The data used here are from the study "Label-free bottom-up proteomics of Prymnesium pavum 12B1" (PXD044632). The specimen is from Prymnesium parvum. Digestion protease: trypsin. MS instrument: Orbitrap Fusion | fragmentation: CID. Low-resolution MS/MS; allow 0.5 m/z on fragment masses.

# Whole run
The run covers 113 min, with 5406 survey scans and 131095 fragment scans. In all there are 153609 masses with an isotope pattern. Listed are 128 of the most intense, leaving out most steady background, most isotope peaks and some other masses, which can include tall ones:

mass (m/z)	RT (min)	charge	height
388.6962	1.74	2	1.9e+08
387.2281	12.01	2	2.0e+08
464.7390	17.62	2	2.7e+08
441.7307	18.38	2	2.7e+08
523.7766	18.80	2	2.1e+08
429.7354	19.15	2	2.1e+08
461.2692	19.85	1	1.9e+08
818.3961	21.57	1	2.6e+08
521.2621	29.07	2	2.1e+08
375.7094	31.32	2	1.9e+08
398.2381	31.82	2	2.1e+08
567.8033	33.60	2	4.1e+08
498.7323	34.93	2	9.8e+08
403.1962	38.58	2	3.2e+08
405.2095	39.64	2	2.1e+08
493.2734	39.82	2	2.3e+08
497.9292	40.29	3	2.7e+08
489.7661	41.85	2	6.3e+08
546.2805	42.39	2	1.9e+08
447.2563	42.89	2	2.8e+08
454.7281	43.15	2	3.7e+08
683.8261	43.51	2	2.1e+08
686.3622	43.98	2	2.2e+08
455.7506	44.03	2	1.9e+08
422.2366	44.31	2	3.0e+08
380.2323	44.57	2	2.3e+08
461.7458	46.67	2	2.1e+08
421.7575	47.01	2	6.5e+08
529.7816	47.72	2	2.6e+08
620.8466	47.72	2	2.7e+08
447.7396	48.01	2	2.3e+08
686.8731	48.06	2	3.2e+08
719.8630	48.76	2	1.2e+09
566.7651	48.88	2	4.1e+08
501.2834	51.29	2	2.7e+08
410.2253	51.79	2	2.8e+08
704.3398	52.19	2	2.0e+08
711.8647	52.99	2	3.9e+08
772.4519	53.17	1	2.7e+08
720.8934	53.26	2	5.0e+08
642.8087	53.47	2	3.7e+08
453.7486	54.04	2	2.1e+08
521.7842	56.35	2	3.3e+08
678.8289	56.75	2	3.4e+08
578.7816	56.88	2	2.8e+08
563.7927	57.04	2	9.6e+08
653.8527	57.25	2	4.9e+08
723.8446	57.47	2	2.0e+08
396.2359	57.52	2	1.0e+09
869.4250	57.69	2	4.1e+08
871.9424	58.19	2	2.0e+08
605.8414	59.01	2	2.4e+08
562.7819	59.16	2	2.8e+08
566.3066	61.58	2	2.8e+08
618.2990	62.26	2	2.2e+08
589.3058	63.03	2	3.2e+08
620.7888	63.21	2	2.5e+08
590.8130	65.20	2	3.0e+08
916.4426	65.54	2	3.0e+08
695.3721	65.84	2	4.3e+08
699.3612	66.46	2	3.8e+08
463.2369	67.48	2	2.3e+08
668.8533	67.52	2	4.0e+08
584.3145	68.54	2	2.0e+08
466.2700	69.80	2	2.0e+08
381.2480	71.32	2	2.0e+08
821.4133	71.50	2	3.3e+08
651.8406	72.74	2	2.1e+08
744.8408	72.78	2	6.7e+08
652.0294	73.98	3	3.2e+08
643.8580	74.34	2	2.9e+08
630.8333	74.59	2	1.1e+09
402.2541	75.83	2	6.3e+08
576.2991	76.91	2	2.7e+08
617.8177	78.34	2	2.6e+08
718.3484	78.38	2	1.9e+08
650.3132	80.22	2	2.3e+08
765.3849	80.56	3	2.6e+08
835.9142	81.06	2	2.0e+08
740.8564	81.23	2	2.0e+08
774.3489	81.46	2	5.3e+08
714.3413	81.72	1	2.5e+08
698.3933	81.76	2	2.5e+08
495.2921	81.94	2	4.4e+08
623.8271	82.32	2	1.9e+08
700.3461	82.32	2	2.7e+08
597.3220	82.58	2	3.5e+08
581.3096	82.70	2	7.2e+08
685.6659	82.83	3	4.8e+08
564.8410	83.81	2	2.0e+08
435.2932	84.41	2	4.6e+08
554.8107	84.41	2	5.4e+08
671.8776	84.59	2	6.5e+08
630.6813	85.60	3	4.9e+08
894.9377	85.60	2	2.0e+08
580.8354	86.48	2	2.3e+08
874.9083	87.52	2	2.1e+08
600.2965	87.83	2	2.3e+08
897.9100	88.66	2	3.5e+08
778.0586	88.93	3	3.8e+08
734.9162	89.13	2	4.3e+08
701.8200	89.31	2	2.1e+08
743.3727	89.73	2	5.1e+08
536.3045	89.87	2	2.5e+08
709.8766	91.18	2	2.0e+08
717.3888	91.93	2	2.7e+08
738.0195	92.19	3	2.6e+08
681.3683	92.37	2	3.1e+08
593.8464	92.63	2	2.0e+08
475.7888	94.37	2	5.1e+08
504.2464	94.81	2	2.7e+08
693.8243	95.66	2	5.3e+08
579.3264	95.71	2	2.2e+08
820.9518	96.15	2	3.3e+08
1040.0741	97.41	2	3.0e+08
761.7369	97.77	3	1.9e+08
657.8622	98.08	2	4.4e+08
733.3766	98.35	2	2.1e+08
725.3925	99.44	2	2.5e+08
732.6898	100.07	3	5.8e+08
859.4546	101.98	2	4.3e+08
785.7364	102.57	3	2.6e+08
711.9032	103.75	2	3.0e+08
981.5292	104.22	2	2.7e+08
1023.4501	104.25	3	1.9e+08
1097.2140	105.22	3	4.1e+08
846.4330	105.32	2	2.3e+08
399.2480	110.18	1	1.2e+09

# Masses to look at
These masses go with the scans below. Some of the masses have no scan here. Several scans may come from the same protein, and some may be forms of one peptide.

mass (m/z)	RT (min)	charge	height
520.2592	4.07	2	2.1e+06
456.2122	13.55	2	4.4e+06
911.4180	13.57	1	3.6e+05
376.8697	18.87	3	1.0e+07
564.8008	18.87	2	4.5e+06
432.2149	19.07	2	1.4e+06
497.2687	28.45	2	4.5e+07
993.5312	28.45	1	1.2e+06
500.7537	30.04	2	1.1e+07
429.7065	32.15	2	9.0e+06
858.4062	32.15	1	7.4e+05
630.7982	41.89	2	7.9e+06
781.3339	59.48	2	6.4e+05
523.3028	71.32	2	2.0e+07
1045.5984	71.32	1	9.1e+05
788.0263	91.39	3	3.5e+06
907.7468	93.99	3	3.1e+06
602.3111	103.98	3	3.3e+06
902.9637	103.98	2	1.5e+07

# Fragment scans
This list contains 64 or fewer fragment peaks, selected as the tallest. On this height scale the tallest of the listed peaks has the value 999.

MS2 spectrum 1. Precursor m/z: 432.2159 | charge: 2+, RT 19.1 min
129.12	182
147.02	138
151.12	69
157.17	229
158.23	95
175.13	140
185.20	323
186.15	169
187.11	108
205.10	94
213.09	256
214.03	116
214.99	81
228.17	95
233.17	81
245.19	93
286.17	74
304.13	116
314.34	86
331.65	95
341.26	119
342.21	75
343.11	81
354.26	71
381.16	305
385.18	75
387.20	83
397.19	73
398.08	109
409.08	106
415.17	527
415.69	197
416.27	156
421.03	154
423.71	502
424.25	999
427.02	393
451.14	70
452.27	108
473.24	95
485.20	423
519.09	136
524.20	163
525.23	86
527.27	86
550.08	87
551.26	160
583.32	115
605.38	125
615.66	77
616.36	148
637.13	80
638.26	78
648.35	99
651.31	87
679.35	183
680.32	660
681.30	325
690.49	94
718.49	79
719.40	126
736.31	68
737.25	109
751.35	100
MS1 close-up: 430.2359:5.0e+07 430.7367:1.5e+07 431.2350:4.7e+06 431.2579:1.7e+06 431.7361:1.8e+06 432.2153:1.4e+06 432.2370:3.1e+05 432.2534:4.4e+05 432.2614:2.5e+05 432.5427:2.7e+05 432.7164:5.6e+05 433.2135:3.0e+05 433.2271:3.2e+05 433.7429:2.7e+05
Matched peaks: no ion series assigned
Peptide call: no reliable match

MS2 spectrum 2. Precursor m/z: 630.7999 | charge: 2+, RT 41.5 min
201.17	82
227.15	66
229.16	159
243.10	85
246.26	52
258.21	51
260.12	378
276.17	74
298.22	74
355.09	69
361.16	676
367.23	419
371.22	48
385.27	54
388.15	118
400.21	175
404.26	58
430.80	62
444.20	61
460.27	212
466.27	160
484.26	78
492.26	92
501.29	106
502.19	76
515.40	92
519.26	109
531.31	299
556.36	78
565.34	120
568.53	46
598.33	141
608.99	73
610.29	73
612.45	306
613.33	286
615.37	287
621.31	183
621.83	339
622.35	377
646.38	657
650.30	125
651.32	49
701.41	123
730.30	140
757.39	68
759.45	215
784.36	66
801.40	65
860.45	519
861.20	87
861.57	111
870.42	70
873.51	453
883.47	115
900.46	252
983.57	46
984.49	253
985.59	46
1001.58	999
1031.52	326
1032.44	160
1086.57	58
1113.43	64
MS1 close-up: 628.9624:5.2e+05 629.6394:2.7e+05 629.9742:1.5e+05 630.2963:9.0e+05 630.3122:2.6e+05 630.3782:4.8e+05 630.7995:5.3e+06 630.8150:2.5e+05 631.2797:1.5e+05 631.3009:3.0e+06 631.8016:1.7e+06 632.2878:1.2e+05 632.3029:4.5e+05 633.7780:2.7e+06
Matched peaks:
361.16 y3
460.27 y4
531.31 y5
646.38 y6
759.45 y7
873.51 y8
1001.58 y9
501.29 y9^2
565.34 y10^2
260.12 b2
388.15 b3
615.37 b5
730.30 b6
801.40 b7
900.46 b8
1086.57 b10
983.57 y9-18
984.49 y9-17
492.26 y9-18^2
556.36 y10-18^2
243.10 b2-17
484.26 b4-18
598.33 b5-17
784.36 b7-17
883.47 b8-17
621.83 parent-18^2
985.59 y9-17 isotope
Peptide call: MQQNLDAVGER - confident, 99%

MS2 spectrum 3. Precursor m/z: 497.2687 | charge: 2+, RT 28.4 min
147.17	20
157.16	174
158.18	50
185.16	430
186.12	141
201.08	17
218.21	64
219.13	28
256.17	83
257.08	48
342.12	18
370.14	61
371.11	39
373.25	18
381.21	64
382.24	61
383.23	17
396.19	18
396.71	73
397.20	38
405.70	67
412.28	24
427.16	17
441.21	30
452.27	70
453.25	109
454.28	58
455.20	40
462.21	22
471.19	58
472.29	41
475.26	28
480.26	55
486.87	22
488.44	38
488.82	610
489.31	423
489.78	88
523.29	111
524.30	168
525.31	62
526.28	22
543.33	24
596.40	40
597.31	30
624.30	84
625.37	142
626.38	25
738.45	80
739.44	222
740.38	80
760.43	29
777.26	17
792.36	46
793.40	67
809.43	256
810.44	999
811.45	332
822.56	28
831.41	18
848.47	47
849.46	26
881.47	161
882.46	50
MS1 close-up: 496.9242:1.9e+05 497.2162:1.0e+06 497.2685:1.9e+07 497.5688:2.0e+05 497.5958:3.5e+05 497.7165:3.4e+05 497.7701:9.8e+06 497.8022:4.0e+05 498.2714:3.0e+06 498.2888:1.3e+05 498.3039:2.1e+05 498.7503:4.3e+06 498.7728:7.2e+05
Matched peaks:
147.17 y1
218.21 y2
381.21 y3
452.27 y4
523.29 y5
624.30 y6
738.45 y7
809.43 y8
185.16 b2
256.17 b3
370.14 b4
471.19 b5
792.36 y8-17
453.25 b5-18
524.30 b6-18
596.40 b7-17
157.16 a2
Peptide call: LAANTAAYAK - confident, 99%

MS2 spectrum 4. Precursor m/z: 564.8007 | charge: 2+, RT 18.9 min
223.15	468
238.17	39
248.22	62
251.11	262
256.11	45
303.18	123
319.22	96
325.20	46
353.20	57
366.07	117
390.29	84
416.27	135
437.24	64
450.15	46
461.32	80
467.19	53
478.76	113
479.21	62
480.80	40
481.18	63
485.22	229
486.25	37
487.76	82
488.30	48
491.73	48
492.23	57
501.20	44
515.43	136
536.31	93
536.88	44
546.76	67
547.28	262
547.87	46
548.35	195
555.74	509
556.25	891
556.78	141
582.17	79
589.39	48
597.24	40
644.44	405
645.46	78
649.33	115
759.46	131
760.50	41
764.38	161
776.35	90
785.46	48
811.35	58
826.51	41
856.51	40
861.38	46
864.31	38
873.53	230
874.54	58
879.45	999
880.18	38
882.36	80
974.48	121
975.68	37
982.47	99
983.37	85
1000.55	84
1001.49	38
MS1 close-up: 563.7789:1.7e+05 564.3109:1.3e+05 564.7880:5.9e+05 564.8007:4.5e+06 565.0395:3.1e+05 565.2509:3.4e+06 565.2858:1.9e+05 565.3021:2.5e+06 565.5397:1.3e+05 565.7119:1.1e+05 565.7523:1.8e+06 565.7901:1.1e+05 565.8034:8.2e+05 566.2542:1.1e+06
Matched peaks:
303.18 y2
416.27 y3
515.43 y4
644.44 y5
759.46 y6
873.53 y7
437.24 y7^2
974.48 y8
487.76 y8^2
536.31 y9^2
256.11 b3
485.22 b5
826.51 b8
982.47 b9
856.51 y7-17
478.76 y8-18^2
238.17 b3-18
353.20 b4-17
467.19 b5-18
597.24 b6-17
556.25 parent-18^2
486.25 b5 isotope
645.46 y5 isotope
760.50 y6 isotope
874.54 y7 isotope
975.68 y8 isotope
Peptide call: GPTNDEVLRK - confident, 99%

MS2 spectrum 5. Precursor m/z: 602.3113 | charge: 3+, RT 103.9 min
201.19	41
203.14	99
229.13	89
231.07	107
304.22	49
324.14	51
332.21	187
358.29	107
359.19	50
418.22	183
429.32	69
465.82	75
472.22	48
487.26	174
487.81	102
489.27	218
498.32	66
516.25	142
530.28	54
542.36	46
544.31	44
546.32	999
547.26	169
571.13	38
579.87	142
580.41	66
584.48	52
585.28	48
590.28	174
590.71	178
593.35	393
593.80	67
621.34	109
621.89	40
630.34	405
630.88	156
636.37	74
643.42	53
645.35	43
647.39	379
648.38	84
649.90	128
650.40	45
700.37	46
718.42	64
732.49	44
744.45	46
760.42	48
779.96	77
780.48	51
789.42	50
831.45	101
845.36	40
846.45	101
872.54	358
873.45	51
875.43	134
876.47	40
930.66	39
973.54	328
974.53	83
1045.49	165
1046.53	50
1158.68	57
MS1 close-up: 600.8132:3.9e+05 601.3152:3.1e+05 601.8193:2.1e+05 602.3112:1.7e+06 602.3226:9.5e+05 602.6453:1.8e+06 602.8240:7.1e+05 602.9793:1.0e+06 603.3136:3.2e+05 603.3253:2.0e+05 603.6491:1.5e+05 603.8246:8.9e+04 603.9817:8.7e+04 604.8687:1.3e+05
Matched peaks:
304.22 y2
418.22 y3
489.27 y4
546.32 y5
647.39 y6
324.14 y6^2
760.42 y7
875.43 y8
487.81 y9^2
544.31 y10^2
645.35 y12^2
846.45 y16^2
229.13 b2
516.25 b5
718.42 b7
831.45 b8
930.66 b9
465.82 b9^2
1045.49 b10
1158.68 b11
579.87 b11^2
630.34 b12^2
472.22 y4-17
429.32 y8-18^2
636.37 y12-18^2
779.96 y15-18^2
498.32 b5-18
700.37 b7-18
621.34 b12-18^2
649.90 b13-18^2
201.19 a2
547.26 y5 isotope
648.38 y6 isotope
876.47 y8 isotope
1046.53 b10 isotope
Peptide call: IDSSITTLVDLTGANER - confident, 99%

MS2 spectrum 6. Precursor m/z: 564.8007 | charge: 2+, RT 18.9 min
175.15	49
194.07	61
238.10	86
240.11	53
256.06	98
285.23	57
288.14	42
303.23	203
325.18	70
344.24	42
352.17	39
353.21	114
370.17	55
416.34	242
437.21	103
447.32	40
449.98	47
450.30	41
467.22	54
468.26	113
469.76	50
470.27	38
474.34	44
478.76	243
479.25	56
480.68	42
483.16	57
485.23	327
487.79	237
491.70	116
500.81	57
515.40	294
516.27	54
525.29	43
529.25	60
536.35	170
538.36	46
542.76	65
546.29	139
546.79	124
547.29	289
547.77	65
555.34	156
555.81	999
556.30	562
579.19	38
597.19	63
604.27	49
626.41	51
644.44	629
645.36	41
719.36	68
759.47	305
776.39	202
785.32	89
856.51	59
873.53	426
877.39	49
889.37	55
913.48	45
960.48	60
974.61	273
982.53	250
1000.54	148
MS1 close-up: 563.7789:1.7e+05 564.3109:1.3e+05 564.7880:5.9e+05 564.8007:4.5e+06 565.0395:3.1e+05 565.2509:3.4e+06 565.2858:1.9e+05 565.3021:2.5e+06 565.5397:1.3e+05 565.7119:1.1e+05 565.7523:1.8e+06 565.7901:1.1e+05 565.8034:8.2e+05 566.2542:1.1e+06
The same precursor as scan 4 and at about the same time. Shared peaks include scan 4's y4, y5, y6, y7, y7^2, y8, y8^2 and y9^2.
Matched peaks:
303.23 y2
416.34 y3
515.40 y4
644.44 y5
759.47 y6
873.53 y7
437.21 y7^2
974.61 y8
487.79 y8^2
536.35 y9^2
256.06 b3
370.17 b4
485.23 b5
982.53 b9
285.23 y2-18
626.41 y5-18
856.51 y7-17
478.76 y8-18^2
238.10 b3-18
352.17 b4-18
353.21 b4-17
467.22 b5-18
468.26 b5-17
597.19 b6-17
555.81 parent-18^2
516.27 y4 isotope
645.36 y5 isotope
Peptide call: GPTNDEVLRK - confident, 99%

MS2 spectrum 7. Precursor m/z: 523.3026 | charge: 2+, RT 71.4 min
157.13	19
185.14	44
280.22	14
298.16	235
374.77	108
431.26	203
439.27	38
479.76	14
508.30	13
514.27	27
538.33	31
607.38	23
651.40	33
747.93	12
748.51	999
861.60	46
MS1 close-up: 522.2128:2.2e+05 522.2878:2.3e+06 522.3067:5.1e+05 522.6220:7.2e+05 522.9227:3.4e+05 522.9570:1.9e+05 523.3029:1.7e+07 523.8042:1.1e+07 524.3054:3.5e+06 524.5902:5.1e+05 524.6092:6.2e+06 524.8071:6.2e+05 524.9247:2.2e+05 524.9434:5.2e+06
Matched peaks:
439.27 y3
538.33 y4
651.40 y5
748.51 y6
374.77 y6^2
861.60 y7
431.26 y7^2
185.14 b2
298.16 b3
508.30 b5
607.38 b6
280.22 b3-18
514.27 parent-18^2
Peptide call: SPIPLVYTR - confident, 99%

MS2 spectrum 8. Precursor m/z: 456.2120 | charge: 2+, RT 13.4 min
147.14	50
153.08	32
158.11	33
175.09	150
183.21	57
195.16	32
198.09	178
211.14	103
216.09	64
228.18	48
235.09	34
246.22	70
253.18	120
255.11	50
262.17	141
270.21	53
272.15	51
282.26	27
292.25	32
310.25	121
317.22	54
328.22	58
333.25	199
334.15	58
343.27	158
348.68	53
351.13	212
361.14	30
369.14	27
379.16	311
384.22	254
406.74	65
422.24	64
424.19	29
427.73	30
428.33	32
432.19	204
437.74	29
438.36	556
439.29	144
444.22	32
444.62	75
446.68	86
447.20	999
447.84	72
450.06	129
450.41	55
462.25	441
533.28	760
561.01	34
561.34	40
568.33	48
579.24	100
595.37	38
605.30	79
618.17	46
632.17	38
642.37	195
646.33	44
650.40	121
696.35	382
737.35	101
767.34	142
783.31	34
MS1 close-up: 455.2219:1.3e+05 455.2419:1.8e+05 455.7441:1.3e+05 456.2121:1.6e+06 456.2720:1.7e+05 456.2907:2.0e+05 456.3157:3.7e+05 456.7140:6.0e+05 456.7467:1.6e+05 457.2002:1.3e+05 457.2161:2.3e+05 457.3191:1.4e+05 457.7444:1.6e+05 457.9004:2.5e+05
Matched peaks:
175.09 y1
262.17 y2
333.25 y3
462.25 y4
533.28 y5
696.35 y6
348.68 y6^2
767.34 y7
384.22 y7^2
427.73 y8^2
216.09 b3
379.16 b4
579.24 b6
650.40 b7
737.35 b8
158.11 y1-17
444.22 y4-18
198.09 b3-18
361.14 b4-18
432.19 b5-18
561.34 b6-18
351.13 a4
422.24 a5
447.20 parent-18^2
Peptide call: GSAYAEASR - confident, 99%

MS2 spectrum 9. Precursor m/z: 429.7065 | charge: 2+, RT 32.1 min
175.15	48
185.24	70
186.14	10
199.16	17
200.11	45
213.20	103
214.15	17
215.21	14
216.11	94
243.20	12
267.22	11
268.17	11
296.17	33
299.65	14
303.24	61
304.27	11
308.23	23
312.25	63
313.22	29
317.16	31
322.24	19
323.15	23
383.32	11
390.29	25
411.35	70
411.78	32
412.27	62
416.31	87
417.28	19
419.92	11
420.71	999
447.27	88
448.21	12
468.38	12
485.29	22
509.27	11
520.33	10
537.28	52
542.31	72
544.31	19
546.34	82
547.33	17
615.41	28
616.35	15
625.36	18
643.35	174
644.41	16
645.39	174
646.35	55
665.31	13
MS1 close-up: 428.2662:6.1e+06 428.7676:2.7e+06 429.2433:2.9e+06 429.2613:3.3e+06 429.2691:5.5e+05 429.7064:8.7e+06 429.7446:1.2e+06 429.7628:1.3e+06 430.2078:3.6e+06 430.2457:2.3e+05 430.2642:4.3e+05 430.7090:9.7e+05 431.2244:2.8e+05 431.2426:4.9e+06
Matched peaks:
175.15 y1
485.29 y3
542.31 y4
643.35 y5
216.11 b2
317.16 b3
537.28 b5
420.71 parent-18^2
644.41 y5 isotope
Peptide call: TNTGYFR - probable, 95%

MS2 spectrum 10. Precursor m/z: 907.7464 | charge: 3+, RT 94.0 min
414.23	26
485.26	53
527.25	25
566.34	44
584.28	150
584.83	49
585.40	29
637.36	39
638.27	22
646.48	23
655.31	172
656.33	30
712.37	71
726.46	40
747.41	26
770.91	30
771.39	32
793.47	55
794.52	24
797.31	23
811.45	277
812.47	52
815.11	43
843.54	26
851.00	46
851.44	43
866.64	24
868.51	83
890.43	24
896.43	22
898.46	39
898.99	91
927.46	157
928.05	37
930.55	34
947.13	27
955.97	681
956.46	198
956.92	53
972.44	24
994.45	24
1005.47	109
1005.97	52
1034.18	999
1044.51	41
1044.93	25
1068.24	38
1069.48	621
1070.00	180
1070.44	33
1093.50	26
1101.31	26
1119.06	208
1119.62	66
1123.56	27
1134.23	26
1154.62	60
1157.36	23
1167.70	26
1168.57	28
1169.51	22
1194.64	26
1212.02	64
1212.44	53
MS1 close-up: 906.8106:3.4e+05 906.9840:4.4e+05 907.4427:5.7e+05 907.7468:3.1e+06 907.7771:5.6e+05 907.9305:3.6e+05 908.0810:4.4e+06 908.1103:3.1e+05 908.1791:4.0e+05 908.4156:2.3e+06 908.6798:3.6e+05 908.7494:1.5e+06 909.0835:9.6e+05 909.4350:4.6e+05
Matched peaks:
927.46 y15^2
955.97 y16^2
1005.47 y17^2
1034.18 y18^2
1069.48 y19^2
1119.06 y20^2
1154.62 y21^2
1212.02 y22^2
485.26 b5
584.28 b6
655.31 b7
712.37 b8
811.45 b9
868.51 b10
972.44 y8-18
566.34 b6-18
637.36 b7-18
656.33 b7 isotope
812.47 b9 isotope
Peptide call: GIQDAVAGVGNDTWFAEDAEEDKQR - probable, 90%

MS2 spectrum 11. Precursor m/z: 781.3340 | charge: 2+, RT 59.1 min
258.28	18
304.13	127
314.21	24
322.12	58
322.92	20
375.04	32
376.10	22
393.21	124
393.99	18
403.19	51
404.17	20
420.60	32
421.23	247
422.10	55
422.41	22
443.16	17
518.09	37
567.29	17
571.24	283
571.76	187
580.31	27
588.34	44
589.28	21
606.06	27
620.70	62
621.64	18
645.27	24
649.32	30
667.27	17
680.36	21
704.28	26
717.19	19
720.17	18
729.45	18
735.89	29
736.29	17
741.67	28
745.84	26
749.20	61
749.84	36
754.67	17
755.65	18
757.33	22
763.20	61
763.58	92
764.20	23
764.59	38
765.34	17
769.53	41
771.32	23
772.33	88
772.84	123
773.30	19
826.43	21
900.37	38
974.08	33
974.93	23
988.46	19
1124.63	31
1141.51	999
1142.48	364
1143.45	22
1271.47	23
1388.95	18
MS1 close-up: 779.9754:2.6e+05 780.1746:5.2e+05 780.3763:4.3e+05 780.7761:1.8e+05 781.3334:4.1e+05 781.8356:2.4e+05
Matched peaks: no ion series assigned
Peptide call: no confident match

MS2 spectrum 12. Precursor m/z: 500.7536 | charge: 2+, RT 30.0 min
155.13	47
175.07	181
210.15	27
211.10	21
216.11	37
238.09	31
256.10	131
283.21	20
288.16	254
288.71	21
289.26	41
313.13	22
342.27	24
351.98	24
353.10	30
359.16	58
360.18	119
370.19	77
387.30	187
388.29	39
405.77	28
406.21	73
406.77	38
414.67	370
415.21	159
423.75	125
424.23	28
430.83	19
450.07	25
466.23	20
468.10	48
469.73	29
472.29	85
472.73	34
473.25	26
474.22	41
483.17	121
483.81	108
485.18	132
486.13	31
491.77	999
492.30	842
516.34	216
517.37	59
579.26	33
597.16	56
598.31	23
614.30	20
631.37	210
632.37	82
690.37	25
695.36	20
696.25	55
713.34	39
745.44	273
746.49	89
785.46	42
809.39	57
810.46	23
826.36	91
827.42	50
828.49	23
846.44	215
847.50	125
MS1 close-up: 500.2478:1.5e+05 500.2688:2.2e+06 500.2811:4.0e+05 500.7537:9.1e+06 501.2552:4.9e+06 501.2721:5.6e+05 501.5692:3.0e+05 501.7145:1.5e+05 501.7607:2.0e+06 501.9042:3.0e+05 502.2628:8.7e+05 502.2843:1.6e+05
Relative to scan 4, this peptide measures about 128.09 Da lighter. Shared peaks include scan 4's b3, b5 and b8. Shifted by that mass: scan 4's y2 to 175.07 (y1 here), y3 to 288.16 (y2 here), y4 to 387.30 (y3 here), y5 to 516.34 (y4 here), y6 to 631.37 (y5 here).
Matched peaks:
175.07 y1
288.16 y2
387.30 y3
516.34 y4
631.37 y5
745.44 y6
846.44 y7
423.75 y7^2
472.29 y8^2
155.13 b2
256.10 b3
370.19 b4
485.18 b5
713.34 b7
826.36 b8
414.67 y7-18^2
238.09 b3-18
353.10 b4-17
468.10 b5-17
597.16 b6-17
695.36 b7-18
696.25 b7-17
809.39 b8-17
491.77 parent-18^2
388.29 y3 isotope
486.13 b5 isotope
517.37 y4 isotope
598.31 b6-17 isotope
632.37 y5 isotope
746.49 y6 isotope
810.46 b8-17 isotope
827.42 b8 isotope
847.50 y7 isotope
Peptide call: GPTNDEVLR - confident, 99%

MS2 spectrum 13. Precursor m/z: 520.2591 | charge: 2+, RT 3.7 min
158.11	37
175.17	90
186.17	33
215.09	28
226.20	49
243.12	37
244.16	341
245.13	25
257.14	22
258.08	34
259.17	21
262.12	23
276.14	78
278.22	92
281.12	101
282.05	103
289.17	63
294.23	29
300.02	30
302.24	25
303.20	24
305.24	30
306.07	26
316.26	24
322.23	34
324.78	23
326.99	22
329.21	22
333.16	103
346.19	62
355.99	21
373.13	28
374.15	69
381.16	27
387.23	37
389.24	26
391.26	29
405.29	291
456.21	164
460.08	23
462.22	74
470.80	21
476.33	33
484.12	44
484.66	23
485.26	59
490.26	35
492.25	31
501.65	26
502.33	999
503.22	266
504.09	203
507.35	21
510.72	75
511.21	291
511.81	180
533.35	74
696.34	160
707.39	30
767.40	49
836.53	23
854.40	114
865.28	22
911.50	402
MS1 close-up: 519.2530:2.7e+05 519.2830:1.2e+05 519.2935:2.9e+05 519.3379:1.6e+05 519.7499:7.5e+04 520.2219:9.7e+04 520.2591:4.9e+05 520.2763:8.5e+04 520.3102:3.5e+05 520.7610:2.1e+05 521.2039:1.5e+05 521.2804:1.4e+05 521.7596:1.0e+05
Against scan 8, this peptide measures about 128.09 Da heavier. Shared peaks include that scan's y1, y2, y3, y4, y5, y6 and y7. Shifted by that mass: that scan's b4 to 507.35 (b5 here), b6 to 707.39 (b7 here).
Matched peaks:
175.17 y1
262.12 y2
333.16 y3
462.22 y4
533.35 y5
696.34 y6
767.40 y7
854.40 y8
911.50 y9
456.21 y9^2
186.17 b2
507.35 b5
707.39 b7
244.16 y2-18
490.26 b5-17
511.21 parent-18^2
Peptide call: KGSAYAEASR - confident, 99%

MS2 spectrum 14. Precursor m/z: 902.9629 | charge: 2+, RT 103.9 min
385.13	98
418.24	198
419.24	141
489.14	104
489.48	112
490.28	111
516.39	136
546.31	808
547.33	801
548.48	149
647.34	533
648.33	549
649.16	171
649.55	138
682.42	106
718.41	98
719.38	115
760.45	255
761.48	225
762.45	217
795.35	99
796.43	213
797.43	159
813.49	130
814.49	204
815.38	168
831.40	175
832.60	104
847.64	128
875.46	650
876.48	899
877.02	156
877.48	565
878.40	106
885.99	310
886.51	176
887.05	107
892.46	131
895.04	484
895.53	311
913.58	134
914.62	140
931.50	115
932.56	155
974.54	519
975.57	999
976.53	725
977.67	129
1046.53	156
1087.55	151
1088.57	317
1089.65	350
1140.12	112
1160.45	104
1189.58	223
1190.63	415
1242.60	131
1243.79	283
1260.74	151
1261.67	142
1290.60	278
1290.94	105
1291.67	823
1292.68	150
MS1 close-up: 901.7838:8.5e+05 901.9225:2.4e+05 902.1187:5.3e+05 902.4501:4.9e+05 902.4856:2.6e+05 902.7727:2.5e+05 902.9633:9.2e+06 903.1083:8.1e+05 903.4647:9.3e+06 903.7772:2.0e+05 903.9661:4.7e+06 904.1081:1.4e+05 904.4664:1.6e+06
Same neutral mass as scan 5, in a different charge state and at about the same time. Shared peaks include scan 5's b7, b8, y3, y4, y5, y6, y7 and y8.
Matched peaks:
418.24 y3
489.14 y4
546.31 y5
647.34 y6
760.45 y7
875.46 y8
974.54 y9
1087.55 y10
516.39 b5
718.41 b7
831.40 b8
385.13 b4-18
813.49 b8-18
Peptide call: IDSSITTLVDLTGANER - confident, 99%

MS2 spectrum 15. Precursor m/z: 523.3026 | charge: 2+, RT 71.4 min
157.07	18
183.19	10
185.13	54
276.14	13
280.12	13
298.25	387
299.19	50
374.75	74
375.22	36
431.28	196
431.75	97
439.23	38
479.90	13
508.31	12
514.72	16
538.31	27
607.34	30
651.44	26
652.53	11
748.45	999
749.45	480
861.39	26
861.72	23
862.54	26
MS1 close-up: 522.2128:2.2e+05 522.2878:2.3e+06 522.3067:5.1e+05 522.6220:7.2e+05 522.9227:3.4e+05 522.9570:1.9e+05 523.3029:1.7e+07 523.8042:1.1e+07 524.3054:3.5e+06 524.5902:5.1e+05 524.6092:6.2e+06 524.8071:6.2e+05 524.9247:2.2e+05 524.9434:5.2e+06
Same precursor as scan 7 and at about the same time. Recurring here: that scan's b6, y3, y4, y5, y6, y6^2, y7 and y7^2.
Matched peaks:
276.14 y2
439.23 y3
538.31 y4
651.44 y5
748.45 y6
374.75 y6^2
861.39 y7
431.28 y7^2
185.13 b2
298.25 b3
508.31 b5
607.34 b6
652.53 y5 isotope
749.45 y6 isotope
Peptide call: SPIPLVYTR - confident, 99%

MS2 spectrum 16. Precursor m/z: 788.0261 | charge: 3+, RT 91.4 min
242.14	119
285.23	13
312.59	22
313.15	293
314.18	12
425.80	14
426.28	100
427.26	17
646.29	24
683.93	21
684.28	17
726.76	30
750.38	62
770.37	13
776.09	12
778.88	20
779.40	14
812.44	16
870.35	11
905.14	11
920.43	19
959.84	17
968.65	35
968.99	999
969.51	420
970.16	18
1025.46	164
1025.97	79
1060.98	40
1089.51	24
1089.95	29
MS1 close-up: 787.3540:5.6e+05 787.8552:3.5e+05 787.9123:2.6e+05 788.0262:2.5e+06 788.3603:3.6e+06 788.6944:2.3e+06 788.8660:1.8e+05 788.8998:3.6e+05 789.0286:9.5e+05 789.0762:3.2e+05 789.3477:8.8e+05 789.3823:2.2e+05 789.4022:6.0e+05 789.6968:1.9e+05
Matched peaks:
646.29 y5
968.99 y16^2
1025.46 y17^2
683.93 y17^3
1060.98 y18^2
1089.95 y19^2
726.76 y19^3
242.14 b3
313.15 b4
426.28 b5
427.26 b5 isotope
Peptide call: [Acetyl]-AAGALPESFC[Carbamidomethyl]EGFHEADEVRK - probable, 90%

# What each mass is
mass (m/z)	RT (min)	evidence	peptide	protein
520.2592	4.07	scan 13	KGSAYAEASR	Uncharacterized protein (A0AB34K3Q1)
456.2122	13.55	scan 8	GSAYAEASR	Uncharacterized protein (A0AB34K3Q1)
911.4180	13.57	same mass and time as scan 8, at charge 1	GSAYAEASR	Uncharacterized protein (A0AB34K3Q1)
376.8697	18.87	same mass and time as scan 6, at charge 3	GPTNDEVLRK	Uncharacterized protein (A0AB34K3Q1)
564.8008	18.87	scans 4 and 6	GPTNDEVLRK	Uncharacterized protein (A0AB34K3Q1)
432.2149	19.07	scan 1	unassigned	-
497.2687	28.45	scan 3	LAANTAAYAK	Uncharacterized protein (A0AB34K3Q1)
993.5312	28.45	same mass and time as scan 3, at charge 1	LAANTAAYAK	Uncharacterized protein (A0AB34K3Q1)
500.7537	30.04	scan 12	GPTNDEVLR	Uncharacterized protein (A0AB34K3Q1)
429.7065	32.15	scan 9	TNTGYFR	Uncharacterized protein (A0AB34K3Q1)
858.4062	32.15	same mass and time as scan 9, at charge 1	TNTGYFR	Uncharacterized protein (A0AB34K3Q1)
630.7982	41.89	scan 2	MQQNLDAVGER	NADP-dependent oxidoreductase domain-containing protein (A0AB34J6F2)
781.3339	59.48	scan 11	unassigned	-
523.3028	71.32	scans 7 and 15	SPIPLVYTR	Uncharacterized protein (A0AB34K3Q1)
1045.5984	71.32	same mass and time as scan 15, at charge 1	SPIPLVYTR	Uncharacterized protein (A0AB34K3Q1)
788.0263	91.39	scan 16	[Acetyl]-AAGALPESFC[Carbamidomethyl]EGFHEADEVRK	NADP-dependent oxidoreductase domain-containing protein (A0AB34J6F2)
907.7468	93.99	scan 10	GIQDAVAGVGNDTWFAEDAEEDKQR	NADP-dependent oxidoreductase domain-containing protein (A0AB34J6F2)
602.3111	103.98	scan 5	IDSSITTLVDLTGANER	Uncharacterized protein (A0AB34K3Q1)
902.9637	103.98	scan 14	IDSSITTLVDLTGANER	Uncharacterized protein (A0AB34K3Q1)

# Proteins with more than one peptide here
- Scans 2, 10 and 16: 3 peptides of NADP-dependent oxidoreductase domain-containing protein (AB1Y20_005568, A0AB34J6F2). These scans cover residues 2-22, 55-79 and 327-337 of its 391 residues.
- Scans 3, 4, 5, 6, 7, 8, 9, 12, 13, 14 and 15: 8 peptides of Uncharacterized protein (AB1Y20_009391, A0AB34K3Q1). These scans cover residues 69-78, 183-189, 228-237, 245-254, 304-320 and 324-332 of its 431 residues.